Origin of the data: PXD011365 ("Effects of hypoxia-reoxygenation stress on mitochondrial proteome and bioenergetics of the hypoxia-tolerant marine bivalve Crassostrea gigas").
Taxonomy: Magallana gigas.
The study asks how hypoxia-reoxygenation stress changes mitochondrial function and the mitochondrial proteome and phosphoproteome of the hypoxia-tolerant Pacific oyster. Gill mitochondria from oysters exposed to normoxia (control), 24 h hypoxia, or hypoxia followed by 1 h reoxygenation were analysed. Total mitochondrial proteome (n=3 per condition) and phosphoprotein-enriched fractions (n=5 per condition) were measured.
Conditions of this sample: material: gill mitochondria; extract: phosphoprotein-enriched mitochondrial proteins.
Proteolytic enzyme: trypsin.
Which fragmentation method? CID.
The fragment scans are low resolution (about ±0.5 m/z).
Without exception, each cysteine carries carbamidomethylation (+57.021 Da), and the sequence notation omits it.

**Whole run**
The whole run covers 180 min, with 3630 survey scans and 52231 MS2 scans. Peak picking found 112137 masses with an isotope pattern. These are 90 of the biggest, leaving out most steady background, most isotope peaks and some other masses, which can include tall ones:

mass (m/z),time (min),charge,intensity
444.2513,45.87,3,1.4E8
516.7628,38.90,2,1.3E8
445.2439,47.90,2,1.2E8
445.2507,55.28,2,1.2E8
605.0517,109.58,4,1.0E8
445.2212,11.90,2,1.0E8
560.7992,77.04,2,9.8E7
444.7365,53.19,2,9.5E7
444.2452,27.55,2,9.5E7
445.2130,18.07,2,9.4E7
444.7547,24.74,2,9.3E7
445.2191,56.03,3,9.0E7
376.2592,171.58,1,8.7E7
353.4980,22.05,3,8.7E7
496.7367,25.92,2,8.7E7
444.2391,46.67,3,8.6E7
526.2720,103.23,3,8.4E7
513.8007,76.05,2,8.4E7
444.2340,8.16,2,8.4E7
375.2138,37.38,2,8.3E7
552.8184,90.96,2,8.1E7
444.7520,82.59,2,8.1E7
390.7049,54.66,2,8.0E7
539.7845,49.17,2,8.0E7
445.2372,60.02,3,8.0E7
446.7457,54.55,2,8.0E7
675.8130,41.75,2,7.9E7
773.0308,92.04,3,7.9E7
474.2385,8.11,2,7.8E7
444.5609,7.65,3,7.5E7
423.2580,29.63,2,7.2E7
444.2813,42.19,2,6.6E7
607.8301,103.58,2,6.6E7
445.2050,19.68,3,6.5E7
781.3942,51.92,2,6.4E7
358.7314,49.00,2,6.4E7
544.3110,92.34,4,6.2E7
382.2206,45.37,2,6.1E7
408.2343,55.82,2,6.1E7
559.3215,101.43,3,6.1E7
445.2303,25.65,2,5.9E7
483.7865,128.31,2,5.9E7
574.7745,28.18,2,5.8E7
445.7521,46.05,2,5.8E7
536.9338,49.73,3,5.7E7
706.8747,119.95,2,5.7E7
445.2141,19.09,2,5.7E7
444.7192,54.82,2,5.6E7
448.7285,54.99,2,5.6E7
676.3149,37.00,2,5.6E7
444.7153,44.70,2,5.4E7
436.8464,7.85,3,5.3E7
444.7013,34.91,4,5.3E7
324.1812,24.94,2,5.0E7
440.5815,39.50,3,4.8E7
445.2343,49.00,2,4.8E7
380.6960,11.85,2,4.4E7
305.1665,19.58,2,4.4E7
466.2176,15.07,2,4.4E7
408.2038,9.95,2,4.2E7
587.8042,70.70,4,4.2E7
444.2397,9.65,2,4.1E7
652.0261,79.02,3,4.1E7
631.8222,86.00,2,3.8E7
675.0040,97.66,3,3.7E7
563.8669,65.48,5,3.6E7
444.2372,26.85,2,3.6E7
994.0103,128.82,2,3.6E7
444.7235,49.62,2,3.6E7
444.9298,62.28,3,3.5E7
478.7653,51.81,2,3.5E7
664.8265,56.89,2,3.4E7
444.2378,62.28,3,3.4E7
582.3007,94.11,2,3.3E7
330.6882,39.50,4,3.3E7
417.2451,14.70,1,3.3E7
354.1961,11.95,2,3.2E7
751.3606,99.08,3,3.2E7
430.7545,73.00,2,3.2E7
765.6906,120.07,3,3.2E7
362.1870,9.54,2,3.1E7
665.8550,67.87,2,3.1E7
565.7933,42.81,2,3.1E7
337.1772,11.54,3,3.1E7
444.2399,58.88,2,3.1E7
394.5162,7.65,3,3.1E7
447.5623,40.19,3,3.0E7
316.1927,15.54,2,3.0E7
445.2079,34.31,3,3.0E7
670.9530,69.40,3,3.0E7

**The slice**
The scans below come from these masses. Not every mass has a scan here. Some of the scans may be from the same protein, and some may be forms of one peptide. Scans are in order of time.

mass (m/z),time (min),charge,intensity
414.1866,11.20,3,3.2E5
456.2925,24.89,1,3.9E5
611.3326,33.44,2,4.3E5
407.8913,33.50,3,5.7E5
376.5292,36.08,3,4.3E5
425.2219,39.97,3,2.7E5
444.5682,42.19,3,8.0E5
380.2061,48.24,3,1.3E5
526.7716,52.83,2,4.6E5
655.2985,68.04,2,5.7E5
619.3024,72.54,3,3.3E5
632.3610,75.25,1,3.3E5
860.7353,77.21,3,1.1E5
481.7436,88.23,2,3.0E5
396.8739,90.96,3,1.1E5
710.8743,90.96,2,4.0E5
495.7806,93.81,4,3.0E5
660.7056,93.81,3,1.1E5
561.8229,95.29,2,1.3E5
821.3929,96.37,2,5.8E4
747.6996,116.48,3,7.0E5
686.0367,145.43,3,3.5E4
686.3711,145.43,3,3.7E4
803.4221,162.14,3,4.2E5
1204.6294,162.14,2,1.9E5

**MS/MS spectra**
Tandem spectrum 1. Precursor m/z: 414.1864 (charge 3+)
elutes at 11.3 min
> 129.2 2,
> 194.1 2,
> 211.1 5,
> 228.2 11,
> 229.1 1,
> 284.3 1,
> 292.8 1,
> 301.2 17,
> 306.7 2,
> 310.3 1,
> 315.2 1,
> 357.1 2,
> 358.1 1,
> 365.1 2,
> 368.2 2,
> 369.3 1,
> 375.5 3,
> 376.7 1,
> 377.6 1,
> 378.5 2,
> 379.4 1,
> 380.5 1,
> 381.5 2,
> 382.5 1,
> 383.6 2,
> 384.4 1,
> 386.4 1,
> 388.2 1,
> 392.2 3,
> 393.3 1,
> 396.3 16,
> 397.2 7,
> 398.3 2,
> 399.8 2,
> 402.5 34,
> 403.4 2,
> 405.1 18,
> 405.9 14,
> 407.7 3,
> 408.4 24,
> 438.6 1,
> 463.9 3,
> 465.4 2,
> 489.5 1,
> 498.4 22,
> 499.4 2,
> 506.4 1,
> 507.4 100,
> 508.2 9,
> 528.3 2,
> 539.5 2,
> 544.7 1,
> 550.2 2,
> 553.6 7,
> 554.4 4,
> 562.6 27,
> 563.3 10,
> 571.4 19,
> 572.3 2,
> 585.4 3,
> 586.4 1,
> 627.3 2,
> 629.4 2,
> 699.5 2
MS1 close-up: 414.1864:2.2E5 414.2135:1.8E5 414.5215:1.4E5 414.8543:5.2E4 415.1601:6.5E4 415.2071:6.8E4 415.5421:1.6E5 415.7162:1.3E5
Sequence: VQSCHTYMSK (very high)
Protein: AN1-type zinc finger protein 6 (A0A8W8P276, Magallana gigas)
Ions assigned:
  365.1 y3
  463.9 y7(2+)
  507.4 y8(2+)
  571.4 y9(2+)
  228.2 b2
  498.4 y8-H2O(2+)
  211.1 b2-NH3
  562.6 y9-H2O(2+) or y9-NH3(2+)
  408.4 prec-H2O(3+)

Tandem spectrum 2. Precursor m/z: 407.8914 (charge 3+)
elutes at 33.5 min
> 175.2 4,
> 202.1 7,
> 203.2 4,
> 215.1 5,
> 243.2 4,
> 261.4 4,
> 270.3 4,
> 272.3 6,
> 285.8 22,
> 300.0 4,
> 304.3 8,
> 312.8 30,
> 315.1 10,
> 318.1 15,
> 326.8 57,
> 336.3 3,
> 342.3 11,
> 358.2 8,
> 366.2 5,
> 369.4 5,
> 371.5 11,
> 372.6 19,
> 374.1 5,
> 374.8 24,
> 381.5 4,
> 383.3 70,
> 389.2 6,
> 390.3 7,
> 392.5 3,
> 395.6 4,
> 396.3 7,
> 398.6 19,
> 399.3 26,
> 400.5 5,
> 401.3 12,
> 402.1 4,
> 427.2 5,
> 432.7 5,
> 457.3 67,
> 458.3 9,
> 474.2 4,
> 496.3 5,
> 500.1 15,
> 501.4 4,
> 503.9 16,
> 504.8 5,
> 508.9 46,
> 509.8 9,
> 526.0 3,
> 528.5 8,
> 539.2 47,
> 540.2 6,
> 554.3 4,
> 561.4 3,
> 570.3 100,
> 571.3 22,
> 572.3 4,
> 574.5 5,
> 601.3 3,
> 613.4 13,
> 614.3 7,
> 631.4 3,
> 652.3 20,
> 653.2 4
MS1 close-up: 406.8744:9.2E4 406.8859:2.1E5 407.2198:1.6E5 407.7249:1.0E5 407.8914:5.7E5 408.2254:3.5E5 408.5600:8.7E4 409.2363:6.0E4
Sequence: THDNALLVNPK (high)
Protein: AN1-type zinc finger protein 6 (A0A8W8P276, Magallana gigas)
Ions assigned:
  358.2 y3
  457.3 y4
  570.3 y5
  285.8 y5(2+)
  342.3 y6(2+)
  539.2 b5
  652.3 b6
  326.8 b6(2+)
  383.3 b7(2+)
  458.3 y4 M+1
  540.2 b5 M+1
  571.3 y5 M+1
  653.2 b6 M+1

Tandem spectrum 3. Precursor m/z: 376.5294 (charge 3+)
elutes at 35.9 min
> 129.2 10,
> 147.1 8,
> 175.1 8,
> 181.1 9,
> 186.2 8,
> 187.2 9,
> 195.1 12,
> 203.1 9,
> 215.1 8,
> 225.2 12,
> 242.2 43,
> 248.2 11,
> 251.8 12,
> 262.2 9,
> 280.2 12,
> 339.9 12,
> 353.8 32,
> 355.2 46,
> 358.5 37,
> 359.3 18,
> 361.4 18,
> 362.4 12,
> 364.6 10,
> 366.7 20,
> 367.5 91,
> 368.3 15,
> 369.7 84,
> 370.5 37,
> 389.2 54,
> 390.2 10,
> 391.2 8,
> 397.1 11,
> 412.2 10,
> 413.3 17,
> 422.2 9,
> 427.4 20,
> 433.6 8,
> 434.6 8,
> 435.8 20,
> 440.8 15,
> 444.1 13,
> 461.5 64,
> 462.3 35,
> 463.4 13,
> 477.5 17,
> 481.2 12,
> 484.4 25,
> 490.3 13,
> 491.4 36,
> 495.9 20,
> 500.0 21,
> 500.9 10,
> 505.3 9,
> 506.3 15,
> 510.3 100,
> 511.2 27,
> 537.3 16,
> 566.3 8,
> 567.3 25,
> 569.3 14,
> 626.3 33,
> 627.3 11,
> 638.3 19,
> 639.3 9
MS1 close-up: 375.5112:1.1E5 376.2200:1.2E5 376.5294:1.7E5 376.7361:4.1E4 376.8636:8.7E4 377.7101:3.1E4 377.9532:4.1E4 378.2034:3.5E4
Sequence: HGGHLGFFQK (very high)
Protein: AN1-type zinc finger protein 6 (A0A8W8P276, Magallana gigas)
Ions assigned:
  147.1 y1
  422.2 y3
  569.3 y4
  626.3 y5
  495.9 y9(2+)
  389.2 b4
  251.8 b5(2+)
  280.2 b6(2+)
  353.8 b7(2+)
  427.4 b8(2+)
  491.4 b9(2+)
  195.1 b2 or b4(2+)
  390.2 b4 M+1
  627.3 y5 M+1

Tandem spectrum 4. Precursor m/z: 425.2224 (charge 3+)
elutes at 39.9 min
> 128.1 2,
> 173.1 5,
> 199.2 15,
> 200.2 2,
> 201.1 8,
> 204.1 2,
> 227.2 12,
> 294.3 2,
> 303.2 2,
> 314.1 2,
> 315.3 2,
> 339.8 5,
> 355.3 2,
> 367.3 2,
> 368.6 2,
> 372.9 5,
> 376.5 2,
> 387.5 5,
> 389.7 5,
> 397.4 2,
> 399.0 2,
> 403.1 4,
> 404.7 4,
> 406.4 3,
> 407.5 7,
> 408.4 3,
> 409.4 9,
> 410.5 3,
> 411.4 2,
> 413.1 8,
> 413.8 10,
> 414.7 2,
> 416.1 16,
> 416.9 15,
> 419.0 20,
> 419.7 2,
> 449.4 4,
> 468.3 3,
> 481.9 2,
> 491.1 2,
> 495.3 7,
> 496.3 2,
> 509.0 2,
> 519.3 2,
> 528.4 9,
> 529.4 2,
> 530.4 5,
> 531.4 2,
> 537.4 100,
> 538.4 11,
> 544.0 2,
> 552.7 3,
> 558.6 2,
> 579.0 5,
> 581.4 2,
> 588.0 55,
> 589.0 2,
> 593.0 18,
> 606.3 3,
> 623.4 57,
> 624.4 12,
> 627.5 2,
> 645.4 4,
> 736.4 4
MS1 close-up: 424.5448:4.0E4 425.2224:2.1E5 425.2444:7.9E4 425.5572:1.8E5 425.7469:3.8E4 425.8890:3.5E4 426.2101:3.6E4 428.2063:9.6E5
Sequence: VTGQDGSVVHFK (very high)
Protein: Ubiquitin-like domain-containing protein (A0A8W8L807, Magallana gigas)
Ions assigned:
  530.4 y4
  537.4 y10(2+)
  588.0 y11(2+)
  201.1 b2
  645.4 b7
  528.4 y10-H2O(2+)
  173.1 a2
  413.1 y3-H2O or b9-H2O(2+)
  531.4 y4 M+1

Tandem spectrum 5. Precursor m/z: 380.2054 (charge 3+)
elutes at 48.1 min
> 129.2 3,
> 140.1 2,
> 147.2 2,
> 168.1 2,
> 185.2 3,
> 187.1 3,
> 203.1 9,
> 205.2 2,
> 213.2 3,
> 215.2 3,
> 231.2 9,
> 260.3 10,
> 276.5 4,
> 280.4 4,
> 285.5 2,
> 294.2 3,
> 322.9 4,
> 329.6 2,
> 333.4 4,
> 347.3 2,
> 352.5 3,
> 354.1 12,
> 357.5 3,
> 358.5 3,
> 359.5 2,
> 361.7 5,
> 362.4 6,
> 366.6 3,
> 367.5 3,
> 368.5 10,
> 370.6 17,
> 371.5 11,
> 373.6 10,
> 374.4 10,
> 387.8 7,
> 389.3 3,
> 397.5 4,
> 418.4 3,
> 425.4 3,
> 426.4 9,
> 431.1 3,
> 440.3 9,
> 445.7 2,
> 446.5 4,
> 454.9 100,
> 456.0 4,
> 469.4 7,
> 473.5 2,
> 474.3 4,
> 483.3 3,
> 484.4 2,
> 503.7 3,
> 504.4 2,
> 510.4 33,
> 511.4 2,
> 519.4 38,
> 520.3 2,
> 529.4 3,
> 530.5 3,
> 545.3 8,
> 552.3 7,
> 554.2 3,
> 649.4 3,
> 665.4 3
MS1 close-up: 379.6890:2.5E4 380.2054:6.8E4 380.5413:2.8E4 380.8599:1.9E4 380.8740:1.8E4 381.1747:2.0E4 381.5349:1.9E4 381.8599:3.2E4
Sequence: TEDKLYELK (very high)
Protein: Sorting nexin-27 (A0A8W8I886, Magallana gigas)
Ions assigned:
  147.2 y1
  260.3 y2
  389.3 y3
  552.3 y4
  665.4 y5
  454.9 y7(2+)
  519.4 y8(2+)
  231.2 b2
  474.3 b4
  440.3 b7(2+)
  510.4 y8-H2O(2+)
  203.1 a2

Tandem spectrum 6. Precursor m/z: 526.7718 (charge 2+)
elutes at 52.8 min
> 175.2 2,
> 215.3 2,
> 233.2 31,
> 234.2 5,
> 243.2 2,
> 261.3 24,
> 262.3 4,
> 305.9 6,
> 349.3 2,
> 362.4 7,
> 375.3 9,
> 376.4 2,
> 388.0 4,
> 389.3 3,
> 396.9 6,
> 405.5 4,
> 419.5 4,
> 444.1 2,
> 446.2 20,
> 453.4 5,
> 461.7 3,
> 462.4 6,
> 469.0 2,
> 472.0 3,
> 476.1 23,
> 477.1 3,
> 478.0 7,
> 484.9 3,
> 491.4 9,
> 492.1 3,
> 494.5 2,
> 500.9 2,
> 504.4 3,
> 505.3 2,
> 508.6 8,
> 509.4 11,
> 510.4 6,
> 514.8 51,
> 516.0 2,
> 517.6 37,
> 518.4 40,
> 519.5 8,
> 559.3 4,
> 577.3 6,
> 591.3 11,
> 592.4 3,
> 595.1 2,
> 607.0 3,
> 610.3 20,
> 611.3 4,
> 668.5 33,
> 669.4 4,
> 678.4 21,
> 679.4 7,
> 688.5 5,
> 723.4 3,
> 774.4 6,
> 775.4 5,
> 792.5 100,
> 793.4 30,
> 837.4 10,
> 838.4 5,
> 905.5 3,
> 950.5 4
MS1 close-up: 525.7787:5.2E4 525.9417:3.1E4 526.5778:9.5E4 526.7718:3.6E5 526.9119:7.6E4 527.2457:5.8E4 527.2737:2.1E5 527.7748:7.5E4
Sequence: FLNSDSTLR (very high)
Protein: CARD domain-containing protein (A0A8W8LDB1, Magallana gigas)
Ions assigned:
  175.2 y1
  389.3 y3
  591.3 y5
  678.4 y6
  792.5 y7
  905.5 y8
  261.3 b2
  375.3 b3
  462.4 b4
  577.3 b5
  774.4 y7-H2O
  243.2 b2-H2O
  559.3 b5-H2O
  233.2 a2
  517.6 prec-H2O(2+)
  376.4 b3 M+1
  592.4 y5 M+1
  679.4 y6 M+1
  793.4 y7 M+1

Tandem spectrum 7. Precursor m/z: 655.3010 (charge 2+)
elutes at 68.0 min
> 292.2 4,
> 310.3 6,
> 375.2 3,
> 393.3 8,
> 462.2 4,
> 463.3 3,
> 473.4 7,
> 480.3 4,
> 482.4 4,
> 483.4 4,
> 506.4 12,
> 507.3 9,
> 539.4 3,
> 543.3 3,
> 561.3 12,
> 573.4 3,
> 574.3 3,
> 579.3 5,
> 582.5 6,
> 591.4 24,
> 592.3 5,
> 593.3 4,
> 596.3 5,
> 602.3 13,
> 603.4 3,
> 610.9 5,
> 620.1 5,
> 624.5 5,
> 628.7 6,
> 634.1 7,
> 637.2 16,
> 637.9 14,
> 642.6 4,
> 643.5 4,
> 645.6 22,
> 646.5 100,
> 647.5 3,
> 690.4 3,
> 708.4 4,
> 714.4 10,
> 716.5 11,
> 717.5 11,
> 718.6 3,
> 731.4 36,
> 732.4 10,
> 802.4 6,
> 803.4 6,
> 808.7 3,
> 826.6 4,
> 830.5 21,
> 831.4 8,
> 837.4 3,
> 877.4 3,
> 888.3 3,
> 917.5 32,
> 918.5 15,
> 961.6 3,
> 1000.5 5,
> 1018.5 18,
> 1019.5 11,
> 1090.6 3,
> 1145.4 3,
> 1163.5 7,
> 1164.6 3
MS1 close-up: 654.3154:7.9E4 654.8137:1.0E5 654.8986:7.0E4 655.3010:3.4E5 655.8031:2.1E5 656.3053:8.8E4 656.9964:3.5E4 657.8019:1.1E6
Sequence: AGYTSVEEYYK (very high)
Protein: AN1-type zinc finger protein 6 (A0A8W8P276, Magallana gigas)
Ions assigned:
  310.3 y2
  473.4 y3
  602.3 y4
  731.4 y5
  830.5 y6
  917.5 y7
  1018.5 y8
  591.4 y9(2+)
  393.3 b4
  480.3 b5
  579.3 b6
  708.4 b7
  837.4 b8
  1000.5 b9
  714.4 y5-NH3
  375.2 b4-H2O
  462.2 b5-H2O
  561.3 b6-H2O
  690.4 b7-H2O
  1145.4 b10-H2O
  646.5 prec-H2O(2+)
  603.4 y4 M+1
  732.4 y5 M+1
  831.4 y6 M+1
  918.5 y7 M+1
  1019.5 y8 M+1

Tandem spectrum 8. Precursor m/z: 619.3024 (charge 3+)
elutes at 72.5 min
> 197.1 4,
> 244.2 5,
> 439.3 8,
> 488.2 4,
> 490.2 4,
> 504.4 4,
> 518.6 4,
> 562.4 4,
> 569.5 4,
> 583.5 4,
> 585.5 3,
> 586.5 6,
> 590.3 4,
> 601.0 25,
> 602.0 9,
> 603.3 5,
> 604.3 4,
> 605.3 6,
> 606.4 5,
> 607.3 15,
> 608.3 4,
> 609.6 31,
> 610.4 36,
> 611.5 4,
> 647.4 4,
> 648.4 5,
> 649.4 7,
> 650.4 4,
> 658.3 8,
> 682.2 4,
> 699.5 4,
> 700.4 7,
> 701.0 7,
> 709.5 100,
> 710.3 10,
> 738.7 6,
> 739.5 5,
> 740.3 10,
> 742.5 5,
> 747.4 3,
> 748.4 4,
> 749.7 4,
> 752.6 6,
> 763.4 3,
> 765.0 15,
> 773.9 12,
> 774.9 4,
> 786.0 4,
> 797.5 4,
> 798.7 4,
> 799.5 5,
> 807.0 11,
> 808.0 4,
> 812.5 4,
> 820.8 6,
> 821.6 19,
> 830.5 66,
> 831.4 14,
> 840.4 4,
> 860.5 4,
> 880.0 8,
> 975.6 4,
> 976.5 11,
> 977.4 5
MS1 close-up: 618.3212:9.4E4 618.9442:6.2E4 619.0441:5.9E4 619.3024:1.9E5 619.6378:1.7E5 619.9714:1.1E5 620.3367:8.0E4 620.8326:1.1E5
Sequence: PVIEPPSEFDEKDEPK (very high)
Protein: Uncharacterized protein (A0A8W8L3F2, Magallana gigas)
Ions assigned:
  244.2 y2
  488.2 y4
  860.5 y7
  504.4 y8(2+)
  709.5 y12(2+)
  773.9 y13(2+)
  830.5 y14(2+)
  880.0 y15(2+)
  197.1 b2
  439.3 b4
  742.5 b13(2+)
  807.0 b14(2+)
  765.0 y13-H2O(2+)
  821.6 y14-H2O(2+)

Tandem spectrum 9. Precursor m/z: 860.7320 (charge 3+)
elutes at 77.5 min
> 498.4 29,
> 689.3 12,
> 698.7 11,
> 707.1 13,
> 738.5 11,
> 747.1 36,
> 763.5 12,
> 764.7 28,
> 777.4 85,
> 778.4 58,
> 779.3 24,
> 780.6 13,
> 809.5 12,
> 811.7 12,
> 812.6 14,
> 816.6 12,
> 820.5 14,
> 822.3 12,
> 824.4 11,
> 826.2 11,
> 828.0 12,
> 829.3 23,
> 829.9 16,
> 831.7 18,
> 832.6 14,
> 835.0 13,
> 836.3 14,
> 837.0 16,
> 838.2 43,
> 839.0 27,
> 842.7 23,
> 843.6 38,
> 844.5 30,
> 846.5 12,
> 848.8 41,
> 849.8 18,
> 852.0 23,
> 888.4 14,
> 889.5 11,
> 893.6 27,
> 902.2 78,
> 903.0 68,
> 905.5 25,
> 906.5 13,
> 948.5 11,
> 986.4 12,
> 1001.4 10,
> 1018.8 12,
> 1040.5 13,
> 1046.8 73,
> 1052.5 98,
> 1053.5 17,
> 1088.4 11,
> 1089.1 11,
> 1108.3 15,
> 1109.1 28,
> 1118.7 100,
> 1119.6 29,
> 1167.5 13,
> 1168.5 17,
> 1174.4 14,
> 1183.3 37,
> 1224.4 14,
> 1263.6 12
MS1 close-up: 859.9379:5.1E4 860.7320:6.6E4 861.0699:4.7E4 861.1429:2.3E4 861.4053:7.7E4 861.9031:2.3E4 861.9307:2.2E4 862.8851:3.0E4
Sequence: SQEPEERPVTSTADFQ[Deamidated]PAGFEEK (low); SQEPEER[Deamidated]PVTSTADFQPAGFEEK (very low)
Protein: Titin (CGI_10016808, K1R2G8, Magallana gigas), if the peptide is right
Ions assigned, assuming the first:
  777.4 y7
  1168.5 y10
  1118.7 y20(2+)
  1183.3 y21(2+)
  1052.5 b9
  707.1 b13(2+)
  838.2 b15(2+)
  902.2 b16(2+)
  986.4 b18(2+)
  1088.4 b20(2+)
  888.4 y8-H2O
  764.7 b14(2+) or y14(2+)

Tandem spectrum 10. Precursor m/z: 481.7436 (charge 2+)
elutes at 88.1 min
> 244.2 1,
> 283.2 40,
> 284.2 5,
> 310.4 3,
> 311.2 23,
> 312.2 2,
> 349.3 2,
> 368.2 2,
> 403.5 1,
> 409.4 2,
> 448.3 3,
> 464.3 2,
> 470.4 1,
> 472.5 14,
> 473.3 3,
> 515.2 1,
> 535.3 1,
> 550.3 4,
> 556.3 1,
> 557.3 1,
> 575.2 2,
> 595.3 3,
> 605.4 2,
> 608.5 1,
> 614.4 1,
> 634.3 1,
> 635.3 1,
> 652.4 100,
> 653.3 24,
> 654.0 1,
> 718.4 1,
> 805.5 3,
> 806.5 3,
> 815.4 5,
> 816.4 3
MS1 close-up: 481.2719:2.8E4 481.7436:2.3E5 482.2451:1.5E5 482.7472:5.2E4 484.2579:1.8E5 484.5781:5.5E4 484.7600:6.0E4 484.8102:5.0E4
Sequence: FYGFVMAK (very high)
Protein: AN1-type zinc finger protein 6 (A0A8W8P276, Magallana gigas)
Ions assigned:
  448.3 y4
  595.3 y5
  652.4 y6
  815.4 y7
  311.2 b2
  368.2 b3
  816.4 b7
  283.2 a2
  472.5 prec-H2O(2+)
  653.3 y6 M+1

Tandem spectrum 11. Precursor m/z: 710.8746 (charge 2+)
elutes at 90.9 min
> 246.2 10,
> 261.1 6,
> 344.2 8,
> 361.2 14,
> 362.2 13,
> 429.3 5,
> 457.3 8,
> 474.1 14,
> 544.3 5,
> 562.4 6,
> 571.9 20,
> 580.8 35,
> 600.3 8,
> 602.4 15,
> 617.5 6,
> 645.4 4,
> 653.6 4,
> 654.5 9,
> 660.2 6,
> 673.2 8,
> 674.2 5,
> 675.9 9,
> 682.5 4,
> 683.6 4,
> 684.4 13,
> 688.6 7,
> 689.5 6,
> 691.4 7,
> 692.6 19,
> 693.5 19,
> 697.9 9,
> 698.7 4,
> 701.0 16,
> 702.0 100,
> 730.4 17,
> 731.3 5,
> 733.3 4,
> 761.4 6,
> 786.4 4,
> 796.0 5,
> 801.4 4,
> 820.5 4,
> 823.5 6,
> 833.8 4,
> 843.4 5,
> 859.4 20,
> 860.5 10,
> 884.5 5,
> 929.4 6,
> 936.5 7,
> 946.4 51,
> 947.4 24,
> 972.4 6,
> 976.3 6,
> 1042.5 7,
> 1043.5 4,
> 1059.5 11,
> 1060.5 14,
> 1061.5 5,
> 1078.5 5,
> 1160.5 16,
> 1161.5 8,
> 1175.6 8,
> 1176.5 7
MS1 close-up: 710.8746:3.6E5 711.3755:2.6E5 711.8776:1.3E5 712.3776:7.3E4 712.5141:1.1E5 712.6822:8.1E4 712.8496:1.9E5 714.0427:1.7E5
Sequence: LFTLSEQQLDAR (very high)
Protein: Sorting nexin-27 (A0A8W8I886, Magallana gigas)
Ions assigned:
  246.2 y2
  361.2 y3
  474.1 y4
  602.4 y5
  730.4 y6
  859.4 y7
  946.4 y8
  1059.5 y9
  1160.5 y10
  580.8 y10(2+)
  654.5 y11(2+)
  261.1 b2
  562.4 b5
  691.4 b6
  1060.5 b9
  1175.6 b10
  571.9 y10-H2O(2+)
  544.3 b5-H2O
  673.2 b6-H2O
  801.4 b7-H2O
  702.0 prec-H2O(2+)
  731.3 y6 M+1
  860.5 y7 M+1
  1061.5 b9 M+1
  1161.5 y10 M+1
  1176.5 b10 M+1

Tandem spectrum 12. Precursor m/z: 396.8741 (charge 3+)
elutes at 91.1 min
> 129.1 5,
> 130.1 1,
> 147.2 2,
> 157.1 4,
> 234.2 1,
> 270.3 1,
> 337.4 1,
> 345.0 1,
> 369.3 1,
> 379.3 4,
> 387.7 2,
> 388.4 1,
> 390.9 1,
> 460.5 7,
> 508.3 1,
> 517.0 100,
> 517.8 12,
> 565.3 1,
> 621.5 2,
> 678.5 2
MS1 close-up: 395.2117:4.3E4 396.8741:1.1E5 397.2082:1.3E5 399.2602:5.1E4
Sequence: GVLMDFELHK (high)
Protein: Protein farnesyltransferase/geranylgeranyltransferase type-1 subunit alpha (CGI_10023269, K1QXR6, Magallana gigas)
Ions assigned:
  460.5 y7(2+)
  517.0 y8(2+)
  157.1 b2
  379.3 y3-H2O
  387.7 b7-H2O(2+)

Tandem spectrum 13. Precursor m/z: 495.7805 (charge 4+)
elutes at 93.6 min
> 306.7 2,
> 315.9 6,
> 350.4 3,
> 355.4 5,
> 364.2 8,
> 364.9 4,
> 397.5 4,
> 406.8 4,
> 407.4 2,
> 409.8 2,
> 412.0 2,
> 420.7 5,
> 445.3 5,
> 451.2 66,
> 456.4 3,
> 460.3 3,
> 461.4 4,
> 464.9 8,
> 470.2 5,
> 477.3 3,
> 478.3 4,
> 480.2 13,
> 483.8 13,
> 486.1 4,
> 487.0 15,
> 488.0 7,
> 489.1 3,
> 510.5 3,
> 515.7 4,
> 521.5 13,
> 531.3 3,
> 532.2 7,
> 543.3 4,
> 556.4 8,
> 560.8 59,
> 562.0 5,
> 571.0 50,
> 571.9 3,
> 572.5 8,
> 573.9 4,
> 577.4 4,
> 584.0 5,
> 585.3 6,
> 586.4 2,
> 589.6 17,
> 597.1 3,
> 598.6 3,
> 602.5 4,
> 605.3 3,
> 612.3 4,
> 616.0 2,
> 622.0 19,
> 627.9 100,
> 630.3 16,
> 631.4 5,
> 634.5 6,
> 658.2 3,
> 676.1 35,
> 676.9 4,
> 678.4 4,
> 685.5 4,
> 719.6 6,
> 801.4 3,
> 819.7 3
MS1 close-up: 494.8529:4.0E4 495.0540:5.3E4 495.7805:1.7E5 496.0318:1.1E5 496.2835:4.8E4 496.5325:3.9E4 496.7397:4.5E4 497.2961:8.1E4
Sequence: VDKAESPLVLHLTSLTEK (very high)
Protein: CARD domain-containing protein (A0A8W8LDB1, Magallana gigas)
Ions assigned:
  577.4 y5
  678.4 y6
  521.5 y9(2+)
  571.0 y10(2+)
  676.1 y12(2+)
  451.2 y12(3+)
  480.2 y13(3+)
  589.6 y16(3+)
  543.3 b5
  630.3 b6
  631.4 b6 M+1

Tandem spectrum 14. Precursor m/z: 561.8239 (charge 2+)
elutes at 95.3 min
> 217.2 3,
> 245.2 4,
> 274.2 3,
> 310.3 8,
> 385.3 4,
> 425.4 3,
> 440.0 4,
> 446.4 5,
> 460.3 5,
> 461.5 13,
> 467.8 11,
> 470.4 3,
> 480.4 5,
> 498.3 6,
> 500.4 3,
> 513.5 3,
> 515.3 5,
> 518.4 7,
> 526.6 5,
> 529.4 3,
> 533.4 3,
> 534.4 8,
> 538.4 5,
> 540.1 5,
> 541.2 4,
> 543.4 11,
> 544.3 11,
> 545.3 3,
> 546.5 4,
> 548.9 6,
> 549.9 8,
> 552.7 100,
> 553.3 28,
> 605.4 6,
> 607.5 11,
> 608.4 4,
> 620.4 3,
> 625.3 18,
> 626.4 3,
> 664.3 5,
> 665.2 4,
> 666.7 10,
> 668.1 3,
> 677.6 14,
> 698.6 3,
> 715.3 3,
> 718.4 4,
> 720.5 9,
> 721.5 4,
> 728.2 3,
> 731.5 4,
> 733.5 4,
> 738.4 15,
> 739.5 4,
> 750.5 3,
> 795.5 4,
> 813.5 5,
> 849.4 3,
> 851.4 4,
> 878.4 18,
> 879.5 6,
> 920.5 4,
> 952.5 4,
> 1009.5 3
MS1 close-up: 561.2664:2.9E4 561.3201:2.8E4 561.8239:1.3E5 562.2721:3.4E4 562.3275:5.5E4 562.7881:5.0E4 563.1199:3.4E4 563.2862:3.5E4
Sequence: IGTLISLDYK (very high)
Protein: ABC1 atypical kinase-like domain-containing protein (A0A8W8MYX9, Magallana gigas)
Ions assigned:
  310.3 y2
  538.4 y4
  625.3 y5
  738.4 y6
  851.4 y7
  952.5 y8
  1009.5 y9
  385.3 b4
  498.3 b5
  698.6 b7
  813.5 b8
  467.8 y8-H2O(2+)
  480.4 b5-H2O
  795.5 b8-H2O
  552.7 prec-H2O(2+)
  626.4 y5 M+1
  739.5 y6 M+1

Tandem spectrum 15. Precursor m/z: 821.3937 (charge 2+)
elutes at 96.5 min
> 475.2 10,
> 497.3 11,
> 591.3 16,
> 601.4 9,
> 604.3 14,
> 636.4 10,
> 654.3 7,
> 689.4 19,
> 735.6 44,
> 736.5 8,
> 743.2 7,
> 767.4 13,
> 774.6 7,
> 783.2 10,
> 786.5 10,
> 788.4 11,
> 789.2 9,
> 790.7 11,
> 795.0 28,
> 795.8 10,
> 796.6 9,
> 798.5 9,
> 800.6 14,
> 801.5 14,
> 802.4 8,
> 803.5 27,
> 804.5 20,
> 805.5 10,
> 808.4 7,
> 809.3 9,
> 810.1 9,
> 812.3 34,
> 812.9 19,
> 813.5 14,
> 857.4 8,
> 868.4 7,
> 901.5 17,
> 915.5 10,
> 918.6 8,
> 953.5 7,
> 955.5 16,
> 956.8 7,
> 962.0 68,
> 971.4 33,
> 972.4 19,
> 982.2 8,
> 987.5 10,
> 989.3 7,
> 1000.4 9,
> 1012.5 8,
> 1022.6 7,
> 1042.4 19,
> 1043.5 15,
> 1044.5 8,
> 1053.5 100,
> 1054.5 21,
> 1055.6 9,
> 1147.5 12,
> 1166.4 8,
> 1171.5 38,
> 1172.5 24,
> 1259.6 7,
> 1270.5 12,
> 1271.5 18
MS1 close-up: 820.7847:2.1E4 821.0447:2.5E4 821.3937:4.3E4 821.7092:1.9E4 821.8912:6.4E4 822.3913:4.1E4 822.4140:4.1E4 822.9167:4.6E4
Sequence: unidentified

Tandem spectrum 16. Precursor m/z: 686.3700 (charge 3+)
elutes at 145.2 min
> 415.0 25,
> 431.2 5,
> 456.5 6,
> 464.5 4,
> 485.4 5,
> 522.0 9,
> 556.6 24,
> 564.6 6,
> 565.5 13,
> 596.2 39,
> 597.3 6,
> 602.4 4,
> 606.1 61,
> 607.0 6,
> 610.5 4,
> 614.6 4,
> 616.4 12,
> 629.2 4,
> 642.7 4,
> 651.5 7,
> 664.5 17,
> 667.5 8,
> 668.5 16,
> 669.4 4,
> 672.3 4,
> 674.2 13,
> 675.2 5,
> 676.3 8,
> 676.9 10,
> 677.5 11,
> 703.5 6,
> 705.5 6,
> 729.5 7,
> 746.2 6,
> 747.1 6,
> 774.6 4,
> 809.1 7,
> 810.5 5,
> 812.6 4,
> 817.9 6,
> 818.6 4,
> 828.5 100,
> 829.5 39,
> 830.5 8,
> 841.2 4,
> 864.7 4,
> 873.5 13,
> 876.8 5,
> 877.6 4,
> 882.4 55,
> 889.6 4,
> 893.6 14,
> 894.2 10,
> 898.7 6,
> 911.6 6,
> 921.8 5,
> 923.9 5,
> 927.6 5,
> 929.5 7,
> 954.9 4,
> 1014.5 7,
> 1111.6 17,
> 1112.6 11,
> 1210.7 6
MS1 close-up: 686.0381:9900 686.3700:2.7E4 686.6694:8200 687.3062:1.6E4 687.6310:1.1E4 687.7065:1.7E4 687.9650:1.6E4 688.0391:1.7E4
Sequence: SGGDSLVLTVISVPEQVAER with an M+1 precursor (high)
Protein: Sorting nexin-27 (A0A8W8I886, Magallana gigas)
Ions assigned:
  602.4 y5
  828.5 y7
  415.0 y7(2+)
  927.6 y8
  1014.5 y9
  564.6 y10(2+)
  664.5 y12(2+)
  616.4 b7
  729.5 b8
  929.5 b10
  522.0 b11(2+)
  565.5 b12(2+)
  810.5 y7-H2O
  556.6 b12-H2O(2+)
  606.1 b13-H2O(2+)
  829.5 y7 M+1

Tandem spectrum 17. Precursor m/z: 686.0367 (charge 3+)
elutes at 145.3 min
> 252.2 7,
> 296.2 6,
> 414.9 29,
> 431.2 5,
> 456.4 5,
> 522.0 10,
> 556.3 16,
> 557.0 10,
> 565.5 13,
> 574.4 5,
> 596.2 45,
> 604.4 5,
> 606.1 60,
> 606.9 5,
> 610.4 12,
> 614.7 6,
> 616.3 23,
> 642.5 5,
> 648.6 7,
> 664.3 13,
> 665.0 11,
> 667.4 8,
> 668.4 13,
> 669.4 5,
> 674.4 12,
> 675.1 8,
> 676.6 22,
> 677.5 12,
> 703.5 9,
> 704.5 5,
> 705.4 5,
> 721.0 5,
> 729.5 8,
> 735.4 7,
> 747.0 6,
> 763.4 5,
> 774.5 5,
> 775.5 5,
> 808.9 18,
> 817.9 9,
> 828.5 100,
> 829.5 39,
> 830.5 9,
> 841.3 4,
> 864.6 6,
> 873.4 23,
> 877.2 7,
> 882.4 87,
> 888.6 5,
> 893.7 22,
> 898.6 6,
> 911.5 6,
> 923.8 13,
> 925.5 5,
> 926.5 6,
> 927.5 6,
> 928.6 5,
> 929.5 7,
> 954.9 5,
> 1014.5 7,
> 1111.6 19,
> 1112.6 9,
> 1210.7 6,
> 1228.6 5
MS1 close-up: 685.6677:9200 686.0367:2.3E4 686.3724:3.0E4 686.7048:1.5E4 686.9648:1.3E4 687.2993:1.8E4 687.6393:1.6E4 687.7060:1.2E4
Sequence: SGGDSLVLTVISVPEQVAER (high)
Protein: Sorting nexin-27 (A0A8W8I886, Magallana gigas)
Ions assigned:
  828.5 y7
  414.9 y7(2+)
  927.5 y8
  1014.5 y9
  664.3 y12(2+)
  721.0 y13(2+)
  616.3 b7
  729.5 b8
  929.5 b10
  522.0 b11(2+)
  565.5 b12(2+)
  1228.6 b13
  877.2 b18(2+)
  911.5 b10-H2O
  1111.6 b12-H2O
  1210.7 b13-H2O
  606.1 b13-H2O(2+)
  829.5 y7 M+1
  1112.6 b12-H2O M+1

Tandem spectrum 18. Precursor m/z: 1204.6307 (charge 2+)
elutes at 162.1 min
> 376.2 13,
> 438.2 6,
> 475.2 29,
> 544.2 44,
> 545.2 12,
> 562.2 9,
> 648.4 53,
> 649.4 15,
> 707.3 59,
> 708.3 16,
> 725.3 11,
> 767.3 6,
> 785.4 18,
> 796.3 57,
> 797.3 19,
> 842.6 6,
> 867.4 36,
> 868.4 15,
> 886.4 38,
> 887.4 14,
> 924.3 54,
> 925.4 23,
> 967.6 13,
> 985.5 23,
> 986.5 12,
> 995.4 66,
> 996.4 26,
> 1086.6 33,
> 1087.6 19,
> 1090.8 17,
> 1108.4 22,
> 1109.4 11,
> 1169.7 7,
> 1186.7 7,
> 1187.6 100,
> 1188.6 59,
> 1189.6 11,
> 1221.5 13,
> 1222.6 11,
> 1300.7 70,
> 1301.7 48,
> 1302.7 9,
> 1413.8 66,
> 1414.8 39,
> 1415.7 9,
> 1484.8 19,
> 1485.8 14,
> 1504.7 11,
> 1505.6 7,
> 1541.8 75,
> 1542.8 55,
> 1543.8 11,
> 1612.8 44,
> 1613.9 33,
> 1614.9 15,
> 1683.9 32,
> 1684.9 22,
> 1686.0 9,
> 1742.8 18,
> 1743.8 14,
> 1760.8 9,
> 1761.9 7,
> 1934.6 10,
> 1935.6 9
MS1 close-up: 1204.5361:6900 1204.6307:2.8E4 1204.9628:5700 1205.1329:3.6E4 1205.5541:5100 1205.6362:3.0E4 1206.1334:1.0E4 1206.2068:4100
Sequence: [Acetyl]-ADFVSYAAGALITTVTHPLGYAK (very high)
Protein: Mitochondrial carrier-like protein 2 (A0A8W8MVH8, Magallana gigas)
Ions assigned:
  438.2 y4
  648.4 y6
  785.4 y7
  886.4 y8
  985.5 y9
  1086.6 y10
  1187.6 y11
  1300.7 y12
  1413.8 y13
  1484.8 y14
  1541.8 y15
  1612.8 y16
  1683.9 y17
  842.6 y17(2+)
  967.6 y19(2+)
  1090.8 y21(2+)
  376.2 b3
  475.2 b4
  562.2 b5
  725.3 b6
  796.3 b7
  867.4 b8
  924.3 b9
  995.4 b10
  1108.4 b11
  1221.5 b12
  1760.8 b17
  767.3 y7-H2O
  1169.7 y11-H2O
  544.2 b5-H2O
  1504.7 b15-H2O
  1742.8 b17-H2O
  707.3 b6-H2O or y13(2+)
  545.2 b5-H2O M+1
  649.4 y6 M+1
  797.3 b7 M+1
  887.4 y8 M+1
  925.4 b9 M+1
  986.5 y9 M+1
  996.4 b10 M+1
  1087.6 y10 M+1
  1109.4 b11 M+1
  1188.6 y11 M+1
  1222.6 b12 M+1
  1301.7 y12 M+1
  1414.8 y13 M+1
  1485.8 y14 M+1
  1505.6 b15-H2O M+1
  1542.8 y15 M+1
  1613.9 y16 M+1
  1684.9 y17 M+1
  1743.8 b17-H2O M+1
  1761.9 b17 M+1

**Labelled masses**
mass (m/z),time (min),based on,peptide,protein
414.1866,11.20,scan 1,VQSCHTYMSK,AN1-type zinc finger protein 6 (A0A8W8P276)
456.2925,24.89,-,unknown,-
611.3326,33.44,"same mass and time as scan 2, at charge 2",THDNALLVNPK,AN1-type zinc finger protein 6 (A0A8W8P276)
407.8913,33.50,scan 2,THDNALLVNPK,AN1-type zinc finger protein 6 (A0A8W8P276)
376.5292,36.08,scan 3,HGGHLGFFQK,AN1-type zinc finger protein 6 (A0A8W8P276)
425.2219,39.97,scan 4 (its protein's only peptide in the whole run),VTGQDGSVVHFK,Ubiquitin-like domain-containing protein (A0A8W8L807) (rests on one peptide)
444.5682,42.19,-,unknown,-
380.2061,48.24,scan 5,TEDKLYELK,Sorting nexin-27 (A0A8W8I886)
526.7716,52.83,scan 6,FLNSDSTLR,CARD domain-containing protein (A0A8W8LDB1)
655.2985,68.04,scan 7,AGYTSVEEYYK,AN1-type zinc finger protein 6 (A0A8W8P276)
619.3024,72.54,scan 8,PVIEPPSEFDEKDEPK,Uncharacterized protein (A0A8W8L3F2)
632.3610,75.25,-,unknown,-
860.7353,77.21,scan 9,SQEPEERPVTSTADFQ[Deamidated]PAGFEEK (uncertain),"Titin (K1R2G8), if the peptide is right"
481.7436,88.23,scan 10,FYGFVMAK,AN1-type zinc finger protein 6 (A0A8W8P276)
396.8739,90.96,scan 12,GVLMDFELHK,Protein farnesyltransferase/geranylgeranyltransferase type-1 subunit alpha (K1QXR6)
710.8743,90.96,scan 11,LFTLSEQQLDAR,Sorting nexin-27 (A0A8W8I886)
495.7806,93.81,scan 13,VDKAESPLVLHLTSLTEK,CARD domain-containing protein (A0A8W8LDB1)
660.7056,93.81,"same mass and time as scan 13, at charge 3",VDKAESPLVLHLTSLTEK,CARD domain-containing protein (A0A8W8LDB1)
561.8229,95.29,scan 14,IGTLISLDYK,ABC1 atypical kinase-like domain-containing protein (A0A8W8MYX9)
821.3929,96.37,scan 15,unknown,-
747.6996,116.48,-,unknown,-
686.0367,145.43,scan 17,SGGDSLVLTVISVPEQVAER,Sorting nexin-27 (A0A8W8I886)
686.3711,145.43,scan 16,SGGDSLVLTVISVPEQVAER with an M+1 precursor,Sorting nexin-27 (A0A8W8I886)
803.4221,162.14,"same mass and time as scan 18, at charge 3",[Acetyl]-ADFVSYAAGALITTVTHPLGYAK,Mitochondrial carrier-like protein 2 (A0A8W8MVH8)
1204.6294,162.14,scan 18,[Acetyl]-ADFVSYAAGALITTVTHPLGYAK,Mitochondrial carrier-like protein 2 (A0A8W8MVH8)

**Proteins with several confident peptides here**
- Scans 1, 2, 3, 7 and 10: 5 peptides of AN1-type zinc finger protein 6 (A0A8W8P276, Magallana gigas). These scans cover residues 48-55, 102-122 and 152-172 of its 451 residues.
- Scans 5, 11, 16 and 17: 3 peptides of Sorting nexin-27 (A0A8W8I886, Magallana gigas). These scans cover residues 105-124, 206-217 and 369-377 of its 534 residues.
- Scans 6 and 13: 2 peptides of CARD domain-containing protein (A0A8W8LDB1, Magallana gigas). These scans cover residues 493-501 and 512-529 of its 1449 residues.